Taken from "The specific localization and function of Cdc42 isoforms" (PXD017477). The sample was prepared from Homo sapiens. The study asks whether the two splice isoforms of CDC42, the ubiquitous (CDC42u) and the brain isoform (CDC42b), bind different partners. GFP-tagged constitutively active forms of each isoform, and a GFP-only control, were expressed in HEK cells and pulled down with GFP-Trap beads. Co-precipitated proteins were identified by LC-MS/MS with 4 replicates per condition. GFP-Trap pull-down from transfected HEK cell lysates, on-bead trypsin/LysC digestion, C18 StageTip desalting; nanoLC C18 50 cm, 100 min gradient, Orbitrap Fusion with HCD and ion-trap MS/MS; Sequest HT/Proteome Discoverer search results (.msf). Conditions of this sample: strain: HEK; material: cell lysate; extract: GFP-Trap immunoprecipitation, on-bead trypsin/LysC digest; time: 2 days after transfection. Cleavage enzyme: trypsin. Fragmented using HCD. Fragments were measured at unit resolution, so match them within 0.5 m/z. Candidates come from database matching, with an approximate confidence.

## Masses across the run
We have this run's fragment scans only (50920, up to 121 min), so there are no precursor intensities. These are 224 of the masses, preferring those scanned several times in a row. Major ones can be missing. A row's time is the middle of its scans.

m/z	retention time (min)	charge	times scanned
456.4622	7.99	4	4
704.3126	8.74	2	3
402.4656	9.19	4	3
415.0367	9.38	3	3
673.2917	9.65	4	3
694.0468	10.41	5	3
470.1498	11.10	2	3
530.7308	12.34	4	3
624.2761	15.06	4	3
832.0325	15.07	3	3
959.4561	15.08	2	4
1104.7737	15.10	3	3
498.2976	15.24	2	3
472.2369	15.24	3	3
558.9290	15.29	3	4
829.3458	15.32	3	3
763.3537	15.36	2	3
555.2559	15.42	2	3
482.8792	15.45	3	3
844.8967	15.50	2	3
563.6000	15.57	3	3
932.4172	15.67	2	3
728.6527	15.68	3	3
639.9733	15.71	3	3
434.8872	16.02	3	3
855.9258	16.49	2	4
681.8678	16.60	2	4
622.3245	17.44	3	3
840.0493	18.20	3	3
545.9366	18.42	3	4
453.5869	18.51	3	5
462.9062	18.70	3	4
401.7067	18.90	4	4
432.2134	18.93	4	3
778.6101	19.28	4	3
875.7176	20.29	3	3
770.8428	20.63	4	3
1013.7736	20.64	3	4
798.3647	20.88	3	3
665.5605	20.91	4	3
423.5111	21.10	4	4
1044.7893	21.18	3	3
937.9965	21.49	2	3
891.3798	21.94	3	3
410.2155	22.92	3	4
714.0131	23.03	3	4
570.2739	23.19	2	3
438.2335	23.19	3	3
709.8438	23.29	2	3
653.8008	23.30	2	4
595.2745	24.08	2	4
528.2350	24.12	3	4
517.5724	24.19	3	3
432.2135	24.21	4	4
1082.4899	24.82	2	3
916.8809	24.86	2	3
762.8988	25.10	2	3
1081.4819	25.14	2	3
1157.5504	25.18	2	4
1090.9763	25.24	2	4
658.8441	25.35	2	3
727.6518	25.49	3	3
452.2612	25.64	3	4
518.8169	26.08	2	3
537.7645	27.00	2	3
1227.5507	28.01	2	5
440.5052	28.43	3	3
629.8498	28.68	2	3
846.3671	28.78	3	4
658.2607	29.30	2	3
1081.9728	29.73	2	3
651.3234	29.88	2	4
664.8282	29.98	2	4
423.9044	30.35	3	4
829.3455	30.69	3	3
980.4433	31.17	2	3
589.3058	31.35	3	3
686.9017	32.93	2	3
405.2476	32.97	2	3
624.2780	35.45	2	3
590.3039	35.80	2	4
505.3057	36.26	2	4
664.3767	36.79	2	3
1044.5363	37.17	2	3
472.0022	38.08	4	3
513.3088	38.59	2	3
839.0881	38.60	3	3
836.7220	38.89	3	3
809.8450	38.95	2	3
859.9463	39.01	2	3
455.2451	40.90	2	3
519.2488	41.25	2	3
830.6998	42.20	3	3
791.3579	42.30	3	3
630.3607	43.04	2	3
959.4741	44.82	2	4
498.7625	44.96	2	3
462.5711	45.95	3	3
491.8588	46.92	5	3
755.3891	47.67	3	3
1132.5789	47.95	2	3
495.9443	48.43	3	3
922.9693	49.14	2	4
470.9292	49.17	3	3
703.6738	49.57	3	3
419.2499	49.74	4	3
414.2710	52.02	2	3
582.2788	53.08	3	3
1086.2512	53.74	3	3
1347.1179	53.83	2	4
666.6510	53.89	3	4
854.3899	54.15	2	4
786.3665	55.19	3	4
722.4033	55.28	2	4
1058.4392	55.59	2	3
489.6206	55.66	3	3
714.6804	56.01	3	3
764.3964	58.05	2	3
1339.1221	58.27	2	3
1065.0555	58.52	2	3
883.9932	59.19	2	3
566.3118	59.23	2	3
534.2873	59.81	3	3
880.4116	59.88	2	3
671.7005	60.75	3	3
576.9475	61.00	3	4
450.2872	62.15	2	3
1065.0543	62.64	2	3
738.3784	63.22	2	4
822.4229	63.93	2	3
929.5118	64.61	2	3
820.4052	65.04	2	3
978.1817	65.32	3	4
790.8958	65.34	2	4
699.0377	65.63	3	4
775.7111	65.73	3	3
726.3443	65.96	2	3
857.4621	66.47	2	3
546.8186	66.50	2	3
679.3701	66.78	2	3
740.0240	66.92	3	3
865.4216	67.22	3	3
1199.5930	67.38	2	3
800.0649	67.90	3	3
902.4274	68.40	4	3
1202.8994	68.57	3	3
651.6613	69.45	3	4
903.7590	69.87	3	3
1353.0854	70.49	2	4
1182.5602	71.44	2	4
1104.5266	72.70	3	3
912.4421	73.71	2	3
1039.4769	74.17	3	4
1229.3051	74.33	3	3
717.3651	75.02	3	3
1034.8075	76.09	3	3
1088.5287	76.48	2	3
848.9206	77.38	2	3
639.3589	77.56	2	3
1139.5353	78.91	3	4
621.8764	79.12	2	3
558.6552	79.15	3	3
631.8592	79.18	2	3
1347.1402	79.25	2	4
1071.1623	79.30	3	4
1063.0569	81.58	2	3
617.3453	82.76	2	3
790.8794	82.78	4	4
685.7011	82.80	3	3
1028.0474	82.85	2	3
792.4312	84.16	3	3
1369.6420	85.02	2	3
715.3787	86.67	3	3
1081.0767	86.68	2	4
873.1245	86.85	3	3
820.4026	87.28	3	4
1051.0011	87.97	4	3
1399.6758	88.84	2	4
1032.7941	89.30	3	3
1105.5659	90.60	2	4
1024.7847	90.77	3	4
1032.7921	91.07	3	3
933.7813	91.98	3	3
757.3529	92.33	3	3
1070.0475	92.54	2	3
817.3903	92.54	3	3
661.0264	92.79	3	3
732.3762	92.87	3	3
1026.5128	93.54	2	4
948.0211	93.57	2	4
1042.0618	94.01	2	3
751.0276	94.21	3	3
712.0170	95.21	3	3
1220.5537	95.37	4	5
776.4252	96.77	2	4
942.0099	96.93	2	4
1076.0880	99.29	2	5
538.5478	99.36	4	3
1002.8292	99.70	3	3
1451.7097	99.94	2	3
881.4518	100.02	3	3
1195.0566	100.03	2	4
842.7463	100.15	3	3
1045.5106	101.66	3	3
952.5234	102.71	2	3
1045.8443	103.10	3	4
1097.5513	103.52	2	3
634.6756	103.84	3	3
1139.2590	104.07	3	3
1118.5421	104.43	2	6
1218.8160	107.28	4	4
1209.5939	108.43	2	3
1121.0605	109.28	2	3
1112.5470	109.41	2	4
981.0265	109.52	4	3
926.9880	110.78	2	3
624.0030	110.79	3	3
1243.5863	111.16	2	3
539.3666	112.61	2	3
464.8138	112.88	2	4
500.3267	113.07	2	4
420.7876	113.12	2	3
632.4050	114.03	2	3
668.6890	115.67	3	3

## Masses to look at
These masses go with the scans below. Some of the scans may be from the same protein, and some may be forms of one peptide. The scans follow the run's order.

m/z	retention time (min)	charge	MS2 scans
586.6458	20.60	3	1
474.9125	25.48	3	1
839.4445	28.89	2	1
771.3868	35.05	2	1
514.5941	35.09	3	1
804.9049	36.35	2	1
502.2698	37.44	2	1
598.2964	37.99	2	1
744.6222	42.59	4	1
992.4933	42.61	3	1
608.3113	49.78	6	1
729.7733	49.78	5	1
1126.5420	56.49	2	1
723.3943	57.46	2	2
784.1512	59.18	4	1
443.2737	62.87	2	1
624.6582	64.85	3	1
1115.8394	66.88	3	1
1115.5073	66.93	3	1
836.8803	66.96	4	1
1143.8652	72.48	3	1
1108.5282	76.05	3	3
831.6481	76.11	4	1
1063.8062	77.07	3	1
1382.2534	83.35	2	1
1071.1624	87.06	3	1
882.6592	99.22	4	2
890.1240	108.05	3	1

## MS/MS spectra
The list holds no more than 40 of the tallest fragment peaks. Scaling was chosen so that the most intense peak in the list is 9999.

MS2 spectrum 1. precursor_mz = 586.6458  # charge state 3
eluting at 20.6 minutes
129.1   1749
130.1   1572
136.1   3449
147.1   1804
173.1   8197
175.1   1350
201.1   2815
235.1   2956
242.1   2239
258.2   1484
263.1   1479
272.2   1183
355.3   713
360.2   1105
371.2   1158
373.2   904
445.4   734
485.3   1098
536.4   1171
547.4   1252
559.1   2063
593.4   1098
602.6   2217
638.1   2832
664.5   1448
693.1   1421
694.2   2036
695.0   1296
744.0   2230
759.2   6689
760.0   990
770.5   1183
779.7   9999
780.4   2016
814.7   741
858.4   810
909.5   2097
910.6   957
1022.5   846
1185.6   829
Best candidate: TVATSLQHLRDYPEK
Match confidence: very high
Alternative assignments: n/a
Identified fragments: 779.7 [y13^2]; 173.1 [a2]; 136.1 [immonium Y]; 201.1 [b2]; 744.0 [y12^2]; 147.1 [y1]; 129.1 [y1-18]; 258.2 [y2-18]; 272.2 [b3]; 770.5 [y13-18^2]; 536.4 [y4]; 593.4 [y9^2]; 373.2 [y3 or b4]; 1185.6 [y9]

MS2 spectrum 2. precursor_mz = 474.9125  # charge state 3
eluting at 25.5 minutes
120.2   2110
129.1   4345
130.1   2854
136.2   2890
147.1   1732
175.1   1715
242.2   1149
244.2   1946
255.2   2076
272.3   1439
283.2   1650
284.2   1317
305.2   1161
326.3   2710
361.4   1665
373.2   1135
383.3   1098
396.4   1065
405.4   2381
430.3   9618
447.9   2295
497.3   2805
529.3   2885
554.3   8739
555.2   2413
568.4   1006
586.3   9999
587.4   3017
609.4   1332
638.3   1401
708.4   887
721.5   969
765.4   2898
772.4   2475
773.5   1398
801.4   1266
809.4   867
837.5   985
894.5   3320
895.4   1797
Best candidate: ARGPDGPWGVGTPR
Match confidence: very high
Alternative assignments: n/a
Identified fragments: 586.3 [y6]; 430.3 [y4]; 554.3 [b6]; 894.5 [b9]; 587.4 [y6 iso1]; 529.3 [y5]; 497.3 [b5 or b10^2]; 326.3 [b7^2]; 772.4 [y7]; 555.2 [b6 iso1]; 447.9 [b9^2]; 255.2 [y2-17]; 895.4 [b9 iso1]; 175.1 [y1]; 272.3 [y2]; 773.5 [y7 iso1]; 373.2 [y3]; 837.5 [b8]

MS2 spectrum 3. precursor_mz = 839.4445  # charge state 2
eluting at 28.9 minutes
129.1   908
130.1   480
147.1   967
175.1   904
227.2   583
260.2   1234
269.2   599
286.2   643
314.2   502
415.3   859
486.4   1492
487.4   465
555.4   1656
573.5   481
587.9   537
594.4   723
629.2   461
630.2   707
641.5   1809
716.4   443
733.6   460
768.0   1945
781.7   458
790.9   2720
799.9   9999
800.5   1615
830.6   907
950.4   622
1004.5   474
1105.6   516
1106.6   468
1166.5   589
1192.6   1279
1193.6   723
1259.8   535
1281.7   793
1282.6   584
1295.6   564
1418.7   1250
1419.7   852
Best candidate: AREAYTLQATSPEIK
Match confidence: high
Alternative assignments: n/a
Identified fragments: 555.4 [y5-18]; 486.4 [y4]; 1192.6 [b11]; 1418.7 [b13]; 260.2 [y2]; 147.1 [y1]; 129.1 [y1-18]; 830.6 [precursor-18^2]; 1419.7 [b13 iso1]; 1193.6 [b11 iso1]; 1105.6 [b10]; 1004.5 [b9]; 487.4 [y4 iso1]

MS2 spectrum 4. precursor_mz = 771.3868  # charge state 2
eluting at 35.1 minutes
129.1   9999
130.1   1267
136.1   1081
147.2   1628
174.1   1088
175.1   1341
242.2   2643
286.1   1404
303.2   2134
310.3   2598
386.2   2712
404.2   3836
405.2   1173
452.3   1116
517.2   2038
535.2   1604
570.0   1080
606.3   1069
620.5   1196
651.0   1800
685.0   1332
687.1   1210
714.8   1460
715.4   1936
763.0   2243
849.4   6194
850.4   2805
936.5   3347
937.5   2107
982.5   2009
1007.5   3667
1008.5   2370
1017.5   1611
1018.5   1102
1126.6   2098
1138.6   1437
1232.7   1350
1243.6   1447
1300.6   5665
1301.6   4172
Best candidate: LKGPEGGSEMFVYK
Match confidence: very high
Alternative assignments: n/a
Identified fragments: 129.1 [y1-18]; 1300.6 [y12]; 1301.6 [y12 iso1]; 242.2 [b2]; 310.3 [y2]; 651.0 [y12^2]; 147.2 [y1]; 1017.5 [y9]; 1243.6 [y11]; 1232.7 [b12]; 452.3 [y7^2]; 1018.5 [y9 iso1]; 136.1 [immonium Y]

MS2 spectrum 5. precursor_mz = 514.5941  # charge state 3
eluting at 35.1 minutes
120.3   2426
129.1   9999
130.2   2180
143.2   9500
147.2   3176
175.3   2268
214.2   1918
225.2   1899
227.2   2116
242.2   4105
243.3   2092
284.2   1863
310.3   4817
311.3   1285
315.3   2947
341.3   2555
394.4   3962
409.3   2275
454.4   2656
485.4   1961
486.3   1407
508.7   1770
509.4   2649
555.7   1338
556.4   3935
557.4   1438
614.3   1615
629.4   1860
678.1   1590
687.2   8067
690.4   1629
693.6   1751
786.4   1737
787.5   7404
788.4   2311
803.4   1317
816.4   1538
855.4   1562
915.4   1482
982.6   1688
Same neutral mass as scan 4, in a different charge state and at about the same time. Shared peaks include that scan's b2, y1 and y2.
Best candidate: LKGPEGGSEMFVYK
Match confidence: very high
Alternative assignments: n/a
Identified fragments: 129.1 [y1-18]; 310.3 [y2]; 242.2 [b2]; 556.4 [y4]; 147.2 [y1]; 509.4 [y9^2]; 120.3 [immonium F]; 409.3 [y3]; 214.2 [a2]; 225.2 [b2-17]; 508.7 [precursor-18^3]; 855.4 [b9]; 816.4 [y6]; 557.4 [y4 iso1]

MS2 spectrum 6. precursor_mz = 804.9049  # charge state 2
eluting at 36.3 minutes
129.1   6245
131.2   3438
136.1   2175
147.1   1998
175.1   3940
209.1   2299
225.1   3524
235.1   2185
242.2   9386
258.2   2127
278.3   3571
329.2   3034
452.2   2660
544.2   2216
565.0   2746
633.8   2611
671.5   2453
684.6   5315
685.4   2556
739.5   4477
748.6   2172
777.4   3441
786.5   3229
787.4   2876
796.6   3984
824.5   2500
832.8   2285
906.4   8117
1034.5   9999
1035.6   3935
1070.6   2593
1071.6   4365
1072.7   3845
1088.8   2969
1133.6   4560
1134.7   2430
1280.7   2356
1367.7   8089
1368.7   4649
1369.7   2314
Best candidate: LQSFVKEQLEECR
Match confidence: high
Alternative assignments: n/a
Identified fragments: 1034.5 [y8]; 242.2 [b2]; 906.4 [y7]; 1367.7 [y11]; 684.6 [y11^2]; 1368.7 [y11 iso1]; 1133.6 [y9]; 175.1 [y1]; 1035.6 [y8 iso1]; 278.3 [y2]; 225.1 [b2-17]; 777.4 [y6]; 329.2 [b3]; 1134.7 [y9 iso1]; 1280.7 [y10]; 748.6 [y12^2]

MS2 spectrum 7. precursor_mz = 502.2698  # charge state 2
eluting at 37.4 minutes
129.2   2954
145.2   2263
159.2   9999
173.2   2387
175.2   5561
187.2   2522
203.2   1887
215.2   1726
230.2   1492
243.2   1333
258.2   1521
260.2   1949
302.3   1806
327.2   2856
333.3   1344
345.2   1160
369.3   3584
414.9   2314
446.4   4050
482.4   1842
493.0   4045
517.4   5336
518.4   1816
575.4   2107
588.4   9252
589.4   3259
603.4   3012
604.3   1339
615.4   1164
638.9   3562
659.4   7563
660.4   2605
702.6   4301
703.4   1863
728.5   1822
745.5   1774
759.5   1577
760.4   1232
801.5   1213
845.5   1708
Best candidate: GTWAAALSAR
Match confidence: very high
Alternative assignments: n/a
Identified fragments: 588.4 [y6]; 659.4 [y7]; 175.2 [y1]; 517.4 [y5]; 446.4 [y4]; 493.0 [precursor-18^2]; 589.4 [y6 iso1]; 327.2 [b3-18]; 660.4 [y7 iso1]; 518.4 [y5 iso1]; 845.5 [y8]; 333.3 [y3]; 801.5 [a9]; 345.2 [b3]

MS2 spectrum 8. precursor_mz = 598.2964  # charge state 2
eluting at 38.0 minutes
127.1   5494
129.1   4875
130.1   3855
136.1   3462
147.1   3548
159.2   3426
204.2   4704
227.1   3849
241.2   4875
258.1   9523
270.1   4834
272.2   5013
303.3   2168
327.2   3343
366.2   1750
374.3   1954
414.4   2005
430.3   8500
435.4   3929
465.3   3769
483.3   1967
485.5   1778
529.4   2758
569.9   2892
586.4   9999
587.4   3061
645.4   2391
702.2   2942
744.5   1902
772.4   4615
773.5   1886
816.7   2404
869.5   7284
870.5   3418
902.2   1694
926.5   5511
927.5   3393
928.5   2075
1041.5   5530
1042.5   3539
Against scan 2, this peptide measures about 227.14 Da lighter. The peaks in common include scan 2's y2, y4, y5, y6 and y7. Moved by the same mass: scan 2's b6 to 327.2 (b4 here).
Best candidate: GPDGPWGVGTPR
Match confidence: very high
Alternative assignments: n/a
Identified fragments: 586.4 [y6]; 430.3 [y4]; 869.5 [y8]; 1041.5 [y10]; 926.5 [y9]; 127.1 [a2]; 272.2 [y2]; 270.1 [b3]; 772.4 [y7]; 435.4 [y8^2]; 1042.5 [y10 iso1]; 159.2 [immonium W]; 870.5 [y8 iso1]; 927.5 [y9 iso1]; 327.2 [b4]; 587.4 [y6 iso1]; 569.9 [y11^2]; 529.4 [y5]; 773.5 [y7 iso1]

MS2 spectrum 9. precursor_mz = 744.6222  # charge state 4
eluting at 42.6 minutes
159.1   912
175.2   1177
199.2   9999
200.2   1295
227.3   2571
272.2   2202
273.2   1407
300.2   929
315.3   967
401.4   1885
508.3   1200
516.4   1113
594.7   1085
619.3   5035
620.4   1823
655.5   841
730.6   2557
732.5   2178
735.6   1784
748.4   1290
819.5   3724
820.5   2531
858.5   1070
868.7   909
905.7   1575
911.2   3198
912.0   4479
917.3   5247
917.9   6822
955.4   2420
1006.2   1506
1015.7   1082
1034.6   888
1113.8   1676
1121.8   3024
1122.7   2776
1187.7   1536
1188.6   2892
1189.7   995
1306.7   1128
Best candidate: LIEQIHPSKDENQHSNASQSLCDIIR
Match confidence: high
Alternative assignments: n/a
Identified fragments: 199.2 [a2]; 917.3 [y24^3]; 619.3 [y5]; 819.5 [y7]; 1121.8 [y20^2]; 227.3 [b2]; 820.5 [y7 iso1]; 732.5 [y6]; 401.4 [y3]; 620.4 [y5 iso1]; 1113.8 [b20-18^2]; 1006.2 [b18-18^2]; 748.4 [y20^3]; 175.2 [y1]; 1306.7 [y12]; 516.4 [y4]; 1034.6 [y9]

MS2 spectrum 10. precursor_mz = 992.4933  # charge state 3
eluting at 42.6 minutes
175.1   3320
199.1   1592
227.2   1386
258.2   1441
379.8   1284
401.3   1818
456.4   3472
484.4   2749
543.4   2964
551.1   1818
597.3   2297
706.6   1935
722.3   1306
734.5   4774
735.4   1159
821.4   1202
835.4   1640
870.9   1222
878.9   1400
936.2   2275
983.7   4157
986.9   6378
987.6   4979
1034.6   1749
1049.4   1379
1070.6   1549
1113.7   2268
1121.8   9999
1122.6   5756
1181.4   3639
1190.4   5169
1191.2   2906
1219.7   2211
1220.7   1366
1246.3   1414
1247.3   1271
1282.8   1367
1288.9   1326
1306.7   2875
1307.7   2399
Same neutral mass as scan 9, at another charge and at about the same time. Shared peaks include that scan's b2, y1, y3, y9, y12 and y20^2.
Best candidate: LIEQIHPSKDENQHSNASQSLCDIIR
Match confidence: high
Alternative assignments: n/a
Identified fragments: 1121.8 [y20^2]; 986.9 [precursor-18^3]; 1190.4 [y21^2]; 734.5 [b6]; 175.1 [y1]; 1306.7 [y12]; 484.4 [b4]; 1307.7 [y12 iso1]; 597.3 [b5]; 936.2 [b16^2]; 1113.7 [b20-18^2]; 1219.7 [y11]; 401.3 [y3]; 1034.6 [y9]; 835.4 [b14^2]; 199.1 [a2]; 878.9 [b15^2]; 227.2 [b2]; 1220.7 [y11 iso1]; 722.3 [y13^2]; 735.4 [b6 iso1]

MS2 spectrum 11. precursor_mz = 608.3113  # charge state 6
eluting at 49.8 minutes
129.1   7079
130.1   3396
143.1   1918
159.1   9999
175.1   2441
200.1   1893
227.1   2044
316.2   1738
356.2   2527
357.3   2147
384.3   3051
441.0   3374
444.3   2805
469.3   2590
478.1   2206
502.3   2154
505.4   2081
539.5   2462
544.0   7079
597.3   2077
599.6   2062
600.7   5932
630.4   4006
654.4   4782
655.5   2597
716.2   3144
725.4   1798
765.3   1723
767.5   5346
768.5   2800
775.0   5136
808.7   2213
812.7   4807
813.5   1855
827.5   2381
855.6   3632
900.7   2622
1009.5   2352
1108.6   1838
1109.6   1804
Best candidate: VAKPEELQWELGGHRDPSPSHWVEIHQEVVR
Match confidence: high
Alternative assignments: n/a
Identified fragments: 159.1 [immonium W]; 600.7 [y15^3]; 767.5 [y6 or b7]; 775.0 [y20^3]; 812.7 [y21^3]; 654.4 [b6]; 630.4 [y5]; 855.6 [y22^3]; 441.0 [y7^2]; 384.3 [b7^2 or y6^2]; 900.7 [y15^2]; 655.5 [b6 iso1]; 356.2 [y3-17]; 175.1 [y1]; 1009.5 [y8]; 808.7 [y13^2]; 502.3 [y4]; 505.4 [y8^2]; 143.1 [a2]; 1108.6 [y9]

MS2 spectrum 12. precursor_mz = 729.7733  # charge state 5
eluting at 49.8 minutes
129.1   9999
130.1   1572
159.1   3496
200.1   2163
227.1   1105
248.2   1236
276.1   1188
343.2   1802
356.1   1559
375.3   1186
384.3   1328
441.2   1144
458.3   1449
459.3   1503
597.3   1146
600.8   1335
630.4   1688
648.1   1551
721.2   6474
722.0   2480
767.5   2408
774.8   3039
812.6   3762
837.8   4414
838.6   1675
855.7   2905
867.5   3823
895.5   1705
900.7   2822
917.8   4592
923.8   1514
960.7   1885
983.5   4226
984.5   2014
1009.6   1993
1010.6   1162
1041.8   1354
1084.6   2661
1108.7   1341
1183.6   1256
Same neutral mass as scan 11, at another charge and at about the same time. Recurring here: scan 11's y7^2, y8, y9, y15^2, y15^3, y20^3, y21^3 and y22^3.
Best candidate: VAKPEELQWELGGHRDPSPSHWVEIHQEVVR
Match confidence: high
Alternative assignments: n/a
Identified fragments: 917.8 [y23^3]; 867.5 [a8]; 812.6 [y21^3]; 159.1 [immonium W]; 774.8 [y20^3]; 855.7 [y22^3]; 900.7 [y15^2]; 767.5 [y6 or b7]; 1009.6 [y8]; 895.5 [b8]; 630.4 [y5]; 648.1 [y10^2]; 923.8 [b16^2]; 1108.7 [y9]; 600.8 [y15^3]; 384.3 [b7^2 or y6^2]; 1010.6 [y8 iso1]; 441.2 [y7^2]

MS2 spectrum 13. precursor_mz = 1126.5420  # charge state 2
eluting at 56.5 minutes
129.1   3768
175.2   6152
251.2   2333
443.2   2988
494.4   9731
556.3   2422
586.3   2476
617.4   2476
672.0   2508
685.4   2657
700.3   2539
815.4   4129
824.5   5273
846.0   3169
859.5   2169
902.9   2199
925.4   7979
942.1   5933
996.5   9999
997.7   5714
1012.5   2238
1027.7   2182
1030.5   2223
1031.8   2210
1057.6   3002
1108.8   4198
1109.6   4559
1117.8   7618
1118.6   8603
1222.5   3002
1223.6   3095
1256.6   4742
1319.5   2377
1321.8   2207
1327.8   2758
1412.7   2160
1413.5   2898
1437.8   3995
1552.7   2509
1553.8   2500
Best candidate: VVCFNHDNTLLATGGTDGYVR
Match confidence: high
Alternative assignments: n/a
Identified fragments: 996.5 [y10]; 494.4 [y4]; 925.4 [y9]; 1117.8 [precursor-18^2]; 175.2 [y1]; 824.5 [y8]; 1256.6 [b11]; 1109.6 [y11]; 815.4 [b7]; 1437.8 [y14]; 1222.5 [y12]; 1327.8 [b12]; 700.3 [b6]; 1552.7 [y15]; 1553.8 [y15 iso1]; 1012.5 [b9-18]; 1030.5 [b9]; 902.9 [y17^2]; 1027.7 [y19^2]

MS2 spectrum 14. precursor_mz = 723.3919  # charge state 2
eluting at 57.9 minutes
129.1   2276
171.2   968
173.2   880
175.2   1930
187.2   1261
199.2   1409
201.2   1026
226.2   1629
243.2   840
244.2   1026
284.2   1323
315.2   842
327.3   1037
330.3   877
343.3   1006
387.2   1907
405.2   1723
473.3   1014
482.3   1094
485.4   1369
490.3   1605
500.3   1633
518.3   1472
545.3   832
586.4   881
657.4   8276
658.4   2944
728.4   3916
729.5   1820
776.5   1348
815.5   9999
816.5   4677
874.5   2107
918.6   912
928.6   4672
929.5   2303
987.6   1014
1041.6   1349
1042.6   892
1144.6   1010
Best candidate: LSTCLLSAPSGIQR
Match confidence: high
Alternative assignments: n/a
Identified fragments: 815.5 [y8]; 657.4 [y6]; 816.5 [y8 iso1]; 928.6 [y9]; 728.4 [y7]; 658.4 [y6 iso1]; 929.5 [y9 iso1]; 175.2 [y1]; 387.2 [b4-18]; 729.5 [y7 iso1]; 405.2 [b4]; 500.3 [b5-18]; 490.3 [a5]; 518.3 [b5]; 1041.6 [y10]; 284.2 [b3-18]; 201.2 [b2]; 473.3 [y4]; 1144.6 [y11]; 1042.6 [y10 iso1]; 173.2 [a2]

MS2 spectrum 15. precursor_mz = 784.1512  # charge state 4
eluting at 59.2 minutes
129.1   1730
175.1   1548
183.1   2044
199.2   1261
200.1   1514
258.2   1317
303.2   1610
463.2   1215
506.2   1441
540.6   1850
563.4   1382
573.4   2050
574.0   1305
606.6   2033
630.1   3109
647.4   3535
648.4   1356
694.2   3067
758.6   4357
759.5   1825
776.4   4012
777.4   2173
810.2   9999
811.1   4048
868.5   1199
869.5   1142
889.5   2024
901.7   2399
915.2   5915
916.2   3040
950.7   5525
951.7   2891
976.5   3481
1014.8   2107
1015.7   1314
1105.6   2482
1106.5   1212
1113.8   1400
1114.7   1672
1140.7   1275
Best candidate: RAPLRPEVPEIQECPIAQESLESQEQR via the M+1 peak
Match confidence: high
Alternative assignments: n/a
Identified fragments: 810.2 [b14^2]; 915.2 [b16^2]; 950.7 [b17^2]; 758.6 [b13^2]; 776.4 [y6]; 647.4 [y5]; 976.5 [y8]; 630.1 [b11^2]; 694.2 [b12^2]; 1105.6 [y9]; 777.4 [y6 iso1]; 1014.8 [b18^2]; 573.4 [b10^2]; 889.5 [y7]; 540.6 [b14^3]; 129.1 [a1]; 303.2 [y2]; 175.1 [y1]; 200.1 [a2]; 506.2 [b13^3]; 1113.8 [b20-18^2]; 648.4 [y5 iso1]; 1106.5 [y9 iso1]

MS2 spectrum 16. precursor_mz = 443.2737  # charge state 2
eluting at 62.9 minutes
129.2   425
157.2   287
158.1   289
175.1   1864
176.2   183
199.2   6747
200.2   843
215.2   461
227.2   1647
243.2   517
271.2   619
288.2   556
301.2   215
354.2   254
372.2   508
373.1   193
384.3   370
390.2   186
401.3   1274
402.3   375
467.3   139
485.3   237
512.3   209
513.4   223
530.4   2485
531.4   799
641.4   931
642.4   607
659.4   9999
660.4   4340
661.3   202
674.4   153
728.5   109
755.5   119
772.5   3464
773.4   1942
Best candidate: LLEELLR
Match confidence: low
Alternative assignments: ILEELLR, low
The I/L forms fit the peaks equally well.
Identified fragments, assuming the first: 659.4 [y5]; 199.2 [a2]; 660.4 [y5 iso1]; 772.5 [y6]; 530.4 [y4]; 773.4 [y6 iso1]; 175.1 [y1]; 227.2 [b2]; 401.3 [y3]; 641.4 [y5-18]; 531.4 [y4 iso1]; 271.2 [y2-17]; 288.2 [y2]; 402.3 [y3 iso1]; 384.3 [y3-17]; 158.1 [y1-17]; 157.2 [y1-18]; 485.3 [b4]; 513.4 [y4-17]; 512.3 [y4-18]; 467.3 [b4-18]; 755.5 [y6-17]

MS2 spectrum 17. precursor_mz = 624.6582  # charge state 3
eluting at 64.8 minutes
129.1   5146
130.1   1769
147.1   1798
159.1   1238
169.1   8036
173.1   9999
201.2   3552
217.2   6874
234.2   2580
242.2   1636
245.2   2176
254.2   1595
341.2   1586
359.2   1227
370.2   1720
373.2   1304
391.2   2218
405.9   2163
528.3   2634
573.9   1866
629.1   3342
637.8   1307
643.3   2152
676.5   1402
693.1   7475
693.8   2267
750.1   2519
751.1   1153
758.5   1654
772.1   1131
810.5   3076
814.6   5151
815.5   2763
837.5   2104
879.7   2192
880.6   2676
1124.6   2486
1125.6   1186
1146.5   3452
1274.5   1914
Best candidate: LMEFNLGTDKQTFLSK
Match confidence: high
Alternative assignments: n/a
Identified fragments: 217.2 [a2]; 814.6 [y14^2]; 129.1 [y1-18]; 234.2 [y2]; 750.1 [y13^2]; 1124.6 [y10]; 879.7 [y15^2]; 245.2 [b2]; 147.1 [y1]; 676.5 [y12^2]; 1125.6 [y10 iso1]

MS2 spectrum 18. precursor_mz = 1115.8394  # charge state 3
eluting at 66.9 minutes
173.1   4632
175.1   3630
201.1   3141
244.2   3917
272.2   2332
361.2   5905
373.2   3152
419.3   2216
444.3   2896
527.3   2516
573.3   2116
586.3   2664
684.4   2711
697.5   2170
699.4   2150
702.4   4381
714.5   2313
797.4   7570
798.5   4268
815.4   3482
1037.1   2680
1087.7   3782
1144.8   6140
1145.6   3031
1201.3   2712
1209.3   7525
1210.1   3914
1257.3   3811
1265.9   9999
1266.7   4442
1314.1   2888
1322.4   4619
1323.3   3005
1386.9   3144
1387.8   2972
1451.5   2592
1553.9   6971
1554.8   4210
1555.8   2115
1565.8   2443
Best candidate: TAAEAEEILEN[Deamidated]TNGDDLIEDDEMEGISHKR
Match confidence: low
Alternative assignments: TAAEAEEILENTN[Deamidated]GDDLIEDDEMEGISHKR, very low; TAAEAEEILENTNGDDLIEDDEMEGISHKR via the M+1 peak, very low
Identified fragments, assuming the first: 1265.9 [y22^2]; 797.4 [b8-18]; 1209.3 [y21^2]; 1144.8 [y20^2]; 173.1 [b2]; 1322.4 [y23^2]; 702.4 [b7]; 798.5 [b8-18 iso1]; 244.2 [b3]; 1087.7 [y19^2]; 175.1 [y1]; 815.4 [b8]; 373.2 [b4]; 1386.9 [y24^2]; 444.3 [b5]; 684.4 [b7-18]; 1037.1 [y18^2]; 1451.5 [y25^2]; 527.3 [y4]; 697.5 [y6]; 573.3 [b6]

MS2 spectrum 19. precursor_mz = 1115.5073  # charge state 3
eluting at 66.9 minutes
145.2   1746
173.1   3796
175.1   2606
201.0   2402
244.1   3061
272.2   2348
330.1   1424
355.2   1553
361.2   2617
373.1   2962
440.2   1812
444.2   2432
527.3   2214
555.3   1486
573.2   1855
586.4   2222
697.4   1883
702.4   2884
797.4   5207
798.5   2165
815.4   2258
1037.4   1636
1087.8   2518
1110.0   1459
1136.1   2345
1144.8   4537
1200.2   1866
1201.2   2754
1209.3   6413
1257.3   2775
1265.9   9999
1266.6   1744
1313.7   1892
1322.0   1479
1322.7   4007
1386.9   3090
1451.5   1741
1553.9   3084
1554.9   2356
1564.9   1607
Best candidate: TAAEAEEILENTNGDDLIEDDEMEGISHKR
Match confidence: very high
Alternative assignments: n/a
Identified fragments: 1265.9 [y22^2]; 1209.3 [y21^2]; 797.4 [b8-18]; 1144.8 [y20^2]; 173.1 [b2]; 1386.9 [y24^2]; 244.1 [b3]; 373.1 [b4]; 702.4 [b7]; 175.1 [y1]; 1087.8 [y19^2]; 444.2 [b5]; 815.4 [b8]; 586.4 [b11^2]; 527.3 [y4]; 798.5 [b8-18 iso1]; 697.4 [y6]; 1200.2 [y21-18^2]; 573.2 [b6]; 440.2 [y3]; 145.2 [a2]; 1451.5 [y25^2]; 1037.4 [y18^2]; 355.2 [b4-18]; 555.3 [b6-18]; 1322.0 [y23^2]

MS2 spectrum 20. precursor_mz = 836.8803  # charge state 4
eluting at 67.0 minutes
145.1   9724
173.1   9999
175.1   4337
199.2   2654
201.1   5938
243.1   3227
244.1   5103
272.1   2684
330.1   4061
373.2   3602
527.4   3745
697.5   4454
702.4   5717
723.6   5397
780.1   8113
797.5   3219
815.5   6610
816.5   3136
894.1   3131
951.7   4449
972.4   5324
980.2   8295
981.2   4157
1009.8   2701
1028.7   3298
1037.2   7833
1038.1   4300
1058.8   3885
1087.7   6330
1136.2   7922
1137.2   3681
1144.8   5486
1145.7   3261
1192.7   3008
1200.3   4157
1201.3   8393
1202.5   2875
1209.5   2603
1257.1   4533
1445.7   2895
Same neutral mass as scan 19, at another charge and at about the same time. Shared peaks include scan 19's b8, y1, y4, y6, y18^2, y19^2, y20^2 and y21^2.
Best candidate: TAAEAEEILENTNGDDLIEDDEMEGISHKR
Match confidence: very high
Alternative assignments: n/a
Identified fragments: 173.1 [b2]; 145.1 [a2]; 980.2 [y17^2]; 780.1 [b15^2]; 1037.2 [y18^2]; 815.5 [b8]; 1087.7 [y19^2]; 702.4 [b7]; 1144.8 [y20^2]; 723.6 [y12^2]; 244.1 [b3]; 697.5 [y6]; 951.7 [y16^2]; 175.1 [y1]; 527.4 [y4]; 373.2 [b4]; 816.5 [b8 iso1]; 894.1 [y15^2 or b17^2]; 1445.7 [y12]; 1209.5 [y21^2]

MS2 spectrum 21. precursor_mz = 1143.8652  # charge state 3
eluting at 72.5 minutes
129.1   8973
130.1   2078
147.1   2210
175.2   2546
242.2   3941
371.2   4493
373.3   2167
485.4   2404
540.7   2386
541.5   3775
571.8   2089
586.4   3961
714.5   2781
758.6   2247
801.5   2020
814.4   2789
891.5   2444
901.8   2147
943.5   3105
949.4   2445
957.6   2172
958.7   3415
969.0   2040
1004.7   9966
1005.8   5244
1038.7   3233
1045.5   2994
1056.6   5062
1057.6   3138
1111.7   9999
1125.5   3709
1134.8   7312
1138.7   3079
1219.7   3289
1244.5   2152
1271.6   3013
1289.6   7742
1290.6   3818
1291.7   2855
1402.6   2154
Best candidate: LKTAAEAEEILENTNGDDLIEDDEMEGISHK
Match confidence: very high
Alternative assignments: n/a
Identified fragments: 129.1 [y1-18]; 1289.6 [y11]; 1056.6 [b10]; 371.2 [y3]; 586.4 [a6]; 242.2 [b2]; 1290.6 [y11 iso1]; 541.5 [y5]; 1057.6 [b10 iso1]; 943.5 [b9]; 1271.6 [y11-18]; 1045.5 [y9]; 814.4 [b8 or b15^2]; 949.4 [b18-17^2 or b18-18^2]; 891.5 [b17-18^2]; 485.4 [b5]; 758.6 [y13^2]; 147.1 [y1]; 1402.6 [y12]; 1244.5 [y22^2]; 901.8 [y16^2]; 801.5 [y7]

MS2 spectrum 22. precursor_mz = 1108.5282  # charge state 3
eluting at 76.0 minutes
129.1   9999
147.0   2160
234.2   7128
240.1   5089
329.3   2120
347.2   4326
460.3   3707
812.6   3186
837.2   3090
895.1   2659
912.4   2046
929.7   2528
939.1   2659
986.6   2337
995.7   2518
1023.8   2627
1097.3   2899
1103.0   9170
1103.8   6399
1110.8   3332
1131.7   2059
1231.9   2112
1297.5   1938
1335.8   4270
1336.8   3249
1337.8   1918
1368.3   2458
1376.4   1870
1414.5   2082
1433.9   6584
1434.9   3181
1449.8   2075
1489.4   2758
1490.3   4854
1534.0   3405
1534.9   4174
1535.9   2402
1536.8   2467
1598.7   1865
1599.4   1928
Best candidate: not identified

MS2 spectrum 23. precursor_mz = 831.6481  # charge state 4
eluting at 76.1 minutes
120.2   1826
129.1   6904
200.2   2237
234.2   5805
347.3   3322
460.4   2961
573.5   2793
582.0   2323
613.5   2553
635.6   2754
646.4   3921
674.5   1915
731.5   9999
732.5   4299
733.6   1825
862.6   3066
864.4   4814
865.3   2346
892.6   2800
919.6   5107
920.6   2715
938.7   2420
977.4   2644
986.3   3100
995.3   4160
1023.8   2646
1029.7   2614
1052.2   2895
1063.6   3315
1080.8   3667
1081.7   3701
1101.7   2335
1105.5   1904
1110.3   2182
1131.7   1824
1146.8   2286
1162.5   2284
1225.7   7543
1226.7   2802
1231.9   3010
Best candidate: KESESCD[-18.0106]CLQGFQLTHSLGGGTGSGMGTLLISK
Match confidence: very low
Alternative assignments: KE[-18.0106]SESCDCLQGFQLTHSLGGGTGSGMGTLLISK, very low; KESE[-18.0106]SCDCLQGFQLTHSLGGGTGSGMGTLLISK, very low; KES[-18.0106]ESCDCLQGFQLTHSLGGGTGSGMGTLLISK, very low
The peaks do not settle the modification site.
Identified fragments, assuming the first: 731.5 [y7]; 129.1 [y1-18]; 234.2 [y2]; 919.6 [y9]; 864.4 [b8]; 732.5 [y7 iso1]; 995.3 [b18^2]; 646.4 [b6-18 or b12-18^2]; 1081.7 [y22^2]; 1080.8 [b21^2]; 347.3 [y3]; 1063.6 [y11]; 862.6 [y8]; 1231.9 [b25^2]; 460.4 [y4]; 1052.2 [b20^2]; 573.5 [y5]; 920.6 [y9 iso1]; 1023.8 [b19^2]; 977.4 [b9]; 938.7 [b17^2]; 865.3 [b8 iso1]; 582.0 [b11^2]; 1162.5 [b11]; 1110.3 [y23^2]; 674.5 [y6]; 1105.5 [b10]; 120.2 [immonium F]

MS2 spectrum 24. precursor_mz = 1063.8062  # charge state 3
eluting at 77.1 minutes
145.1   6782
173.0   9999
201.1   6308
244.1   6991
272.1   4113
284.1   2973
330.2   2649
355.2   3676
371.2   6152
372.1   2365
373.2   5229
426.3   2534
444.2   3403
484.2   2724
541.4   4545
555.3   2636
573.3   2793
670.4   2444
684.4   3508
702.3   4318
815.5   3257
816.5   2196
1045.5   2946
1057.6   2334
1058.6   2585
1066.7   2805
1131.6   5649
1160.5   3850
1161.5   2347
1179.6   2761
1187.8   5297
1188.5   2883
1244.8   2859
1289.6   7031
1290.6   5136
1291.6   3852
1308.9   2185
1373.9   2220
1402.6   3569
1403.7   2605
Compared with scan 20, the neutral mass is about 155.10 Da lighter. Shared peaks include that scan's b2, b3, b4, b7 and b8. Shifted by that mass, divided by the ion's charge: that scan's y21^2 to 1131.6 (y20^2 here).
Best candidate: TAAEAEEILENTN[Deamidated]GDDLIEDDEMEGISHK
Match confidence: moderate
Alternative assignments: TAAEAEEILEN[Deamidated]TNGDDLIEDDEMEGISHK, very low; TAAEAEEILENTNGDDLIEDDEMEGISHK via the M+1 peak, very low
Identified fragments, assuming the first: 173.0 [b2]; 1289.6 [y11]; 244.1 [b3]; 145.1 [a2]; 371.2 [y3]; 1131.6 [y20^2]; 1187.8 [y21^2]; 373.2 [b4]; 1290.6 [y11 iso1]; 541.4 [y5]; 702.3 [b7]; 1160.5 [y10]; 355.2 [b4-18]; 1402.6 [y12]; 684.4 [b7-18]; 444.2 [b5]; 815.5 [b8]; 284.1 [y2]; 1045.5 [y9]; 1244.8 [y22^2]; 573.3 [b6]; 484.2 [y4]; 555.3 [b6-18]; 1403.7 [y12 iso1]; 426.3 [b5-18]; 670.4 [y6]; 1161.5 [y10 iso1]; 1057.6 [b10]; 1373.9 [y24^2]; 816.5 [b8 iso1]; 1308.9 [y23^2]

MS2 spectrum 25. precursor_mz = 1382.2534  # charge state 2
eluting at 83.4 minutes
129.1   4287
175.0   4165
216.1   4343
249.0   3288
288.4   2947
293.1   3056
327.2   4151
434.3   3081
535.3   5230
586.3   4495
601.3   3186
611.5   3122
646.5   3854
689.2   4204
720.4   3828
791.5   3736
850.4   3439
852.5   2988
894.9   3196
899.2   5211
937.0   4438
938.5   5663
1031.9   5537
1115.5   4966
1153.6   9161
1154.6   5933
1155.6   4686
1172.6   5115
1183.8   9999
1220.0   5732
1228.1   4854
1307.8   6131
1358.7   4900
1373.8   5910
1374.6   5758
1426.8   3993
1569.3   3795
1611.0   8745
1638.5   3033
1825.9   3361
Best candidate: NLVAHGQAFSKPILDLGAEALIMQAR
Match confidence: high
Alternative assignments: n/a
Identified fragments: 1183.8 [y22^2]; 1153.6 [b11]; 1611.0 [y15]; 1154.6 [b11 iso1]; 938.5 [b9]; 535.3 [b5]; 1172.6 [y11]; 175.0 [y1]; 327.2 [b3]; 720.4 [b7]; 791.5 [b8]; 1825.9 [y17]; 852.5 [b16^2]

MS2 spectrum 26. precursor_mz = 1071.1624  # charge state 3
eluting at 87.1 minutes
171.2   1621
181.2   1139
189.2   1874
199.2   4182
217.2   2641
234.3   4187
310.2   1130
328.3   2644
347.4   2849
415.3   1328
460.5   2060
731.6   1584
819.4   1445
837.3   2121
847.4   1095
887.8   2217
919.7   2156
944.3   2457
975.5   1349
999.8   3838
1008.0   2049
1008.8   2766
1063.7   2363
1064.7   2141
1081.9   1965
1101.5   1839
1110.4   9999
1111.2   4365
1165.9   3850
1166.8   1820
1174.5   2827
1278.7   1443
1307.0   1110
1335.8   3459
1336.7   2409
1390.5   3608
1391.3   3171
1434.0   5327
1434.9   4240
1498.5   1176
Best candidate: none found

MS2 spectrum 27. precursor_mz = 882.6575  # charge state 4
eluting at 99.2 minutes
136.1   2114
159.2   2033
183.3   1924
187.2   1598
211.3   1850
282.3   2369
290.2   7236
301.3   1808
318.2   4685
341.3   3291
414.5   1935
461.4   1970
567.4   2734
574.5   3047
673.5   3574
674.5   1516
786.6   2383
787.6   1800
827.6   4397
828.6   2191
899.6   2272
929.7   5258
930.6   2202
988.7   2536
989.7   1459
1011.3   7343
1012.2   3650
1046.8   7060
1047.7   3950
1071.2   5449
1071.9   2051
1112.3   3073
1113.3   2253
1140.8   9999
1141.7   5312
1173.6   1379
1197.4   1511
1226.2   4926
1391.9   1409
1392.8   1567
Best candidate: MWPLAFGSGMGLGMAYSNCQHDFQAPYLLHGK
Match confidence: high
Alternative assignments: n/a
Identified fragments: 1140.8 [y20^2]; 1011.3 [y17^2]; 290.2 [a2]; 1046.8 [y18^2]; 1071.2 [y30^3]; 929.7 [y16^2]; 318.2 [b2]; 827.6 [y7]; 341.3 [y3]; 1112.3 [y19^2]; 567.4 [y5]; 828.6 [y7 iso1]; 136.1 [immonium Y]; 159.2 [immonium W]; 414.5 [y7^2]; 187.2 [y2-17]; 1197.4 [y21^2]; 1391.9 [y26^2]; 1173.6 [y10]

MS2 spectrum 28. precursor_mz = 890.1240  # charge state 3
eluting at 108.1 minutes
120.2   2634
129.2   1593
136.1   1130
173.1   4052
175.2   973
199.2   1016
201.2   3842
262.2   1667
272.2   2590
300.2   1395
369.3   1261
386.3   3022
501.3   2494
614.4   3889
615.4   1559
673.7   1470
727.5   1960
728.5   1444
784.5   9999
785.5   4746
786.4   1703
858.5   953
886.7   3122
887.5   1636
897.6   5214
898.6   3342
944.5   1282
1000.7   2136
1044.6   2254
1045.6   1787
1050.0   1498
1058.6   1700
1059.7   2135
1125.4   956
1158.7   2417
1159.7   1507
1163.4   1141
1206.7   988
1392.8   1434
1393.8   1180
Best candidate: TVVNGKECINFASFNFLGLLDNPR
Match confidence: high
Alternative assignments: n/a
Identified fragments: 784.5 [y7]; 897.6 [y8]; 785.5 [y7 iso1]; 173.1 [a2]; 614.4 [y5]; 201.2 [b2]; 898.6 [y8 iso1]; 886.7 [b16^2]; 386.3 [y3]; 120.2 [immonium F]; 272.2 [y2]; 501.3 [y4]; 1158.7 [y10]; 1044.6 [y9]; 727.5 [y6]; 1045.6 [y9 iso1]; 1058.6 [b10]; 615.4 [y5 iso1]; 1159.7 [y10 iso1]; 1392.8 [y12]; 300.2 [b3]; 944.5 [b9]; 369.3 [y3-17]; 1393.8 [y12 iso1]; 175.2 [y1]

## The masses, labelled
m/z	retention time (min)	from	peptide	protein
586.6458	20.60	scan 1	TVATSLQHLRDYPEK	AGPAT4
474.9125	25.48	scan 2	ARGPDGPWGVGTPR	ARHGEF40
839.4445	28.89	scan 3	AREAYTLQATSPEIK	ARHGEF40
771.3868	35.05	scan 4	LKGPEGGSEMFVYK	ARHGEF40
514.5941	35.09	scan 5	LKGPEGGSEMFVYK	ARHGEF40
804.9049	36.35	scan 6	LQSFVKEQLEECR	EXOC5
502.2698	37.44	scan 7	GTWAAALSAR	ARHGEF40
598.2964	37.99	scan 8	GPDGPWGVGTPR	ARHGEF40
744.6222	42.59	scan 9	LIEQIHPSKDENQHSNASQSLCDIIR	PPP6R1
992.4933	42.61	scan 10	LIEQIHPSKDENQHSNASQSLCDIIR	PPP6R1
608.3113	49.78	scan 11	VAKPEELQWELGGHRDPSPSHWVEIHQEVVR	ARHGEF40
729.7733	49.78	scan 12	VAKPEELQWELGGHRDPSPSHWVEIHQEVVR	ARHGEF40
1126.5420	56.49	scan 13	VVCFNHDNTLLATGGTDGYVR	PREB
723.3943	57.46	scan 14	LSTCLLSAPSGIQR	ARHGEF40
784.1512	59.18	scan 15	RAPLRPEVPEIQECPIAQESLESQEQR via the M+1 peak	GEMIN7
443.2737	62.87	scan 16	LLEELLR (I or L uncertain)	ARHGEF40 (or a close relative)
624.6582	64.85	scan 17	LMEFNLGTDKQTFLSK	EXOC5
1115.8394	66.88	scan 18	TAAEAEEILEN[Deamidated]TNGDDLIEDDEMEGISHKR (modification uncertain)	HEATR3
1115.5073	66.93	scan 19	TAAEAEEILENTNGDDLIEDDEMEGISHKR	HEATR3
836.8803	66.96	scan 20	TAAEAEEILENTNGDDLIEDDEMEGISHKR	HEATR3
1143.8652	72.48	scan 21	LKTAAEAEEILENTNGDDLIEDDEMEGISHK	HEATR3
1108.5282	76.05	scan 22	unassigned	-
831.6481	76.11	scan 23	KESESCD[-18.0106]CLQGFQLTHSLGGGTGSGMGTLLISK (only a guess)	TUBB2A (or a close relative), if the peptide is right
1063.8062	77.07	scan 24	TAAEAEEILENTN[Deamidated]GDDLIEDDEMEGISHK (modification uncertain)	HEATR3
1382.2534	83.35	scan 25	NLVAHGQAFSKPILDLGAEALIMQAR	ARMC6
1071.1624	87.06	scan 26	unassigned	-
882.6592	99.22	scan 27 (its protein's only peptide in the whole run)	MWPLAFGSGMGLGMAYSNCQHDFQAPYLLHGK	MICOS10 (rests on one peptide)
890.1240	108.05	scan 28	TVVNGKECINFASFNFLGLLDNPR	SPTLC1

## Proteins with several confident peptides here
- Scans 2, 3, 4, 5, 7, 8, 11, 12, 14 and 16: 8 peptides of Rho guanine nucleotide exchange factor 40 (ARHGEF40, Q8TER5). These scans cover residues 162-175, 652-682, 1063-1076, 1121-1130, 1217-1223, 1303-1316 and 1346-1360 of its 1519 residues. 1 of the peptides could also come from a close relative.
- Scans 6 and 17: 2 peptides of Exocyst complex component 5 (EXOC5, O00471). These scans cover residues 284-296 and 321-336 of its 708 residues.
- Scans 18, 19, 20, 21 and 24: 3 peptides of HEAT repeat-containing protein 3 (HEATR3, Q7Z4Q2). These scans cover residues 303-334 of its 680 residues.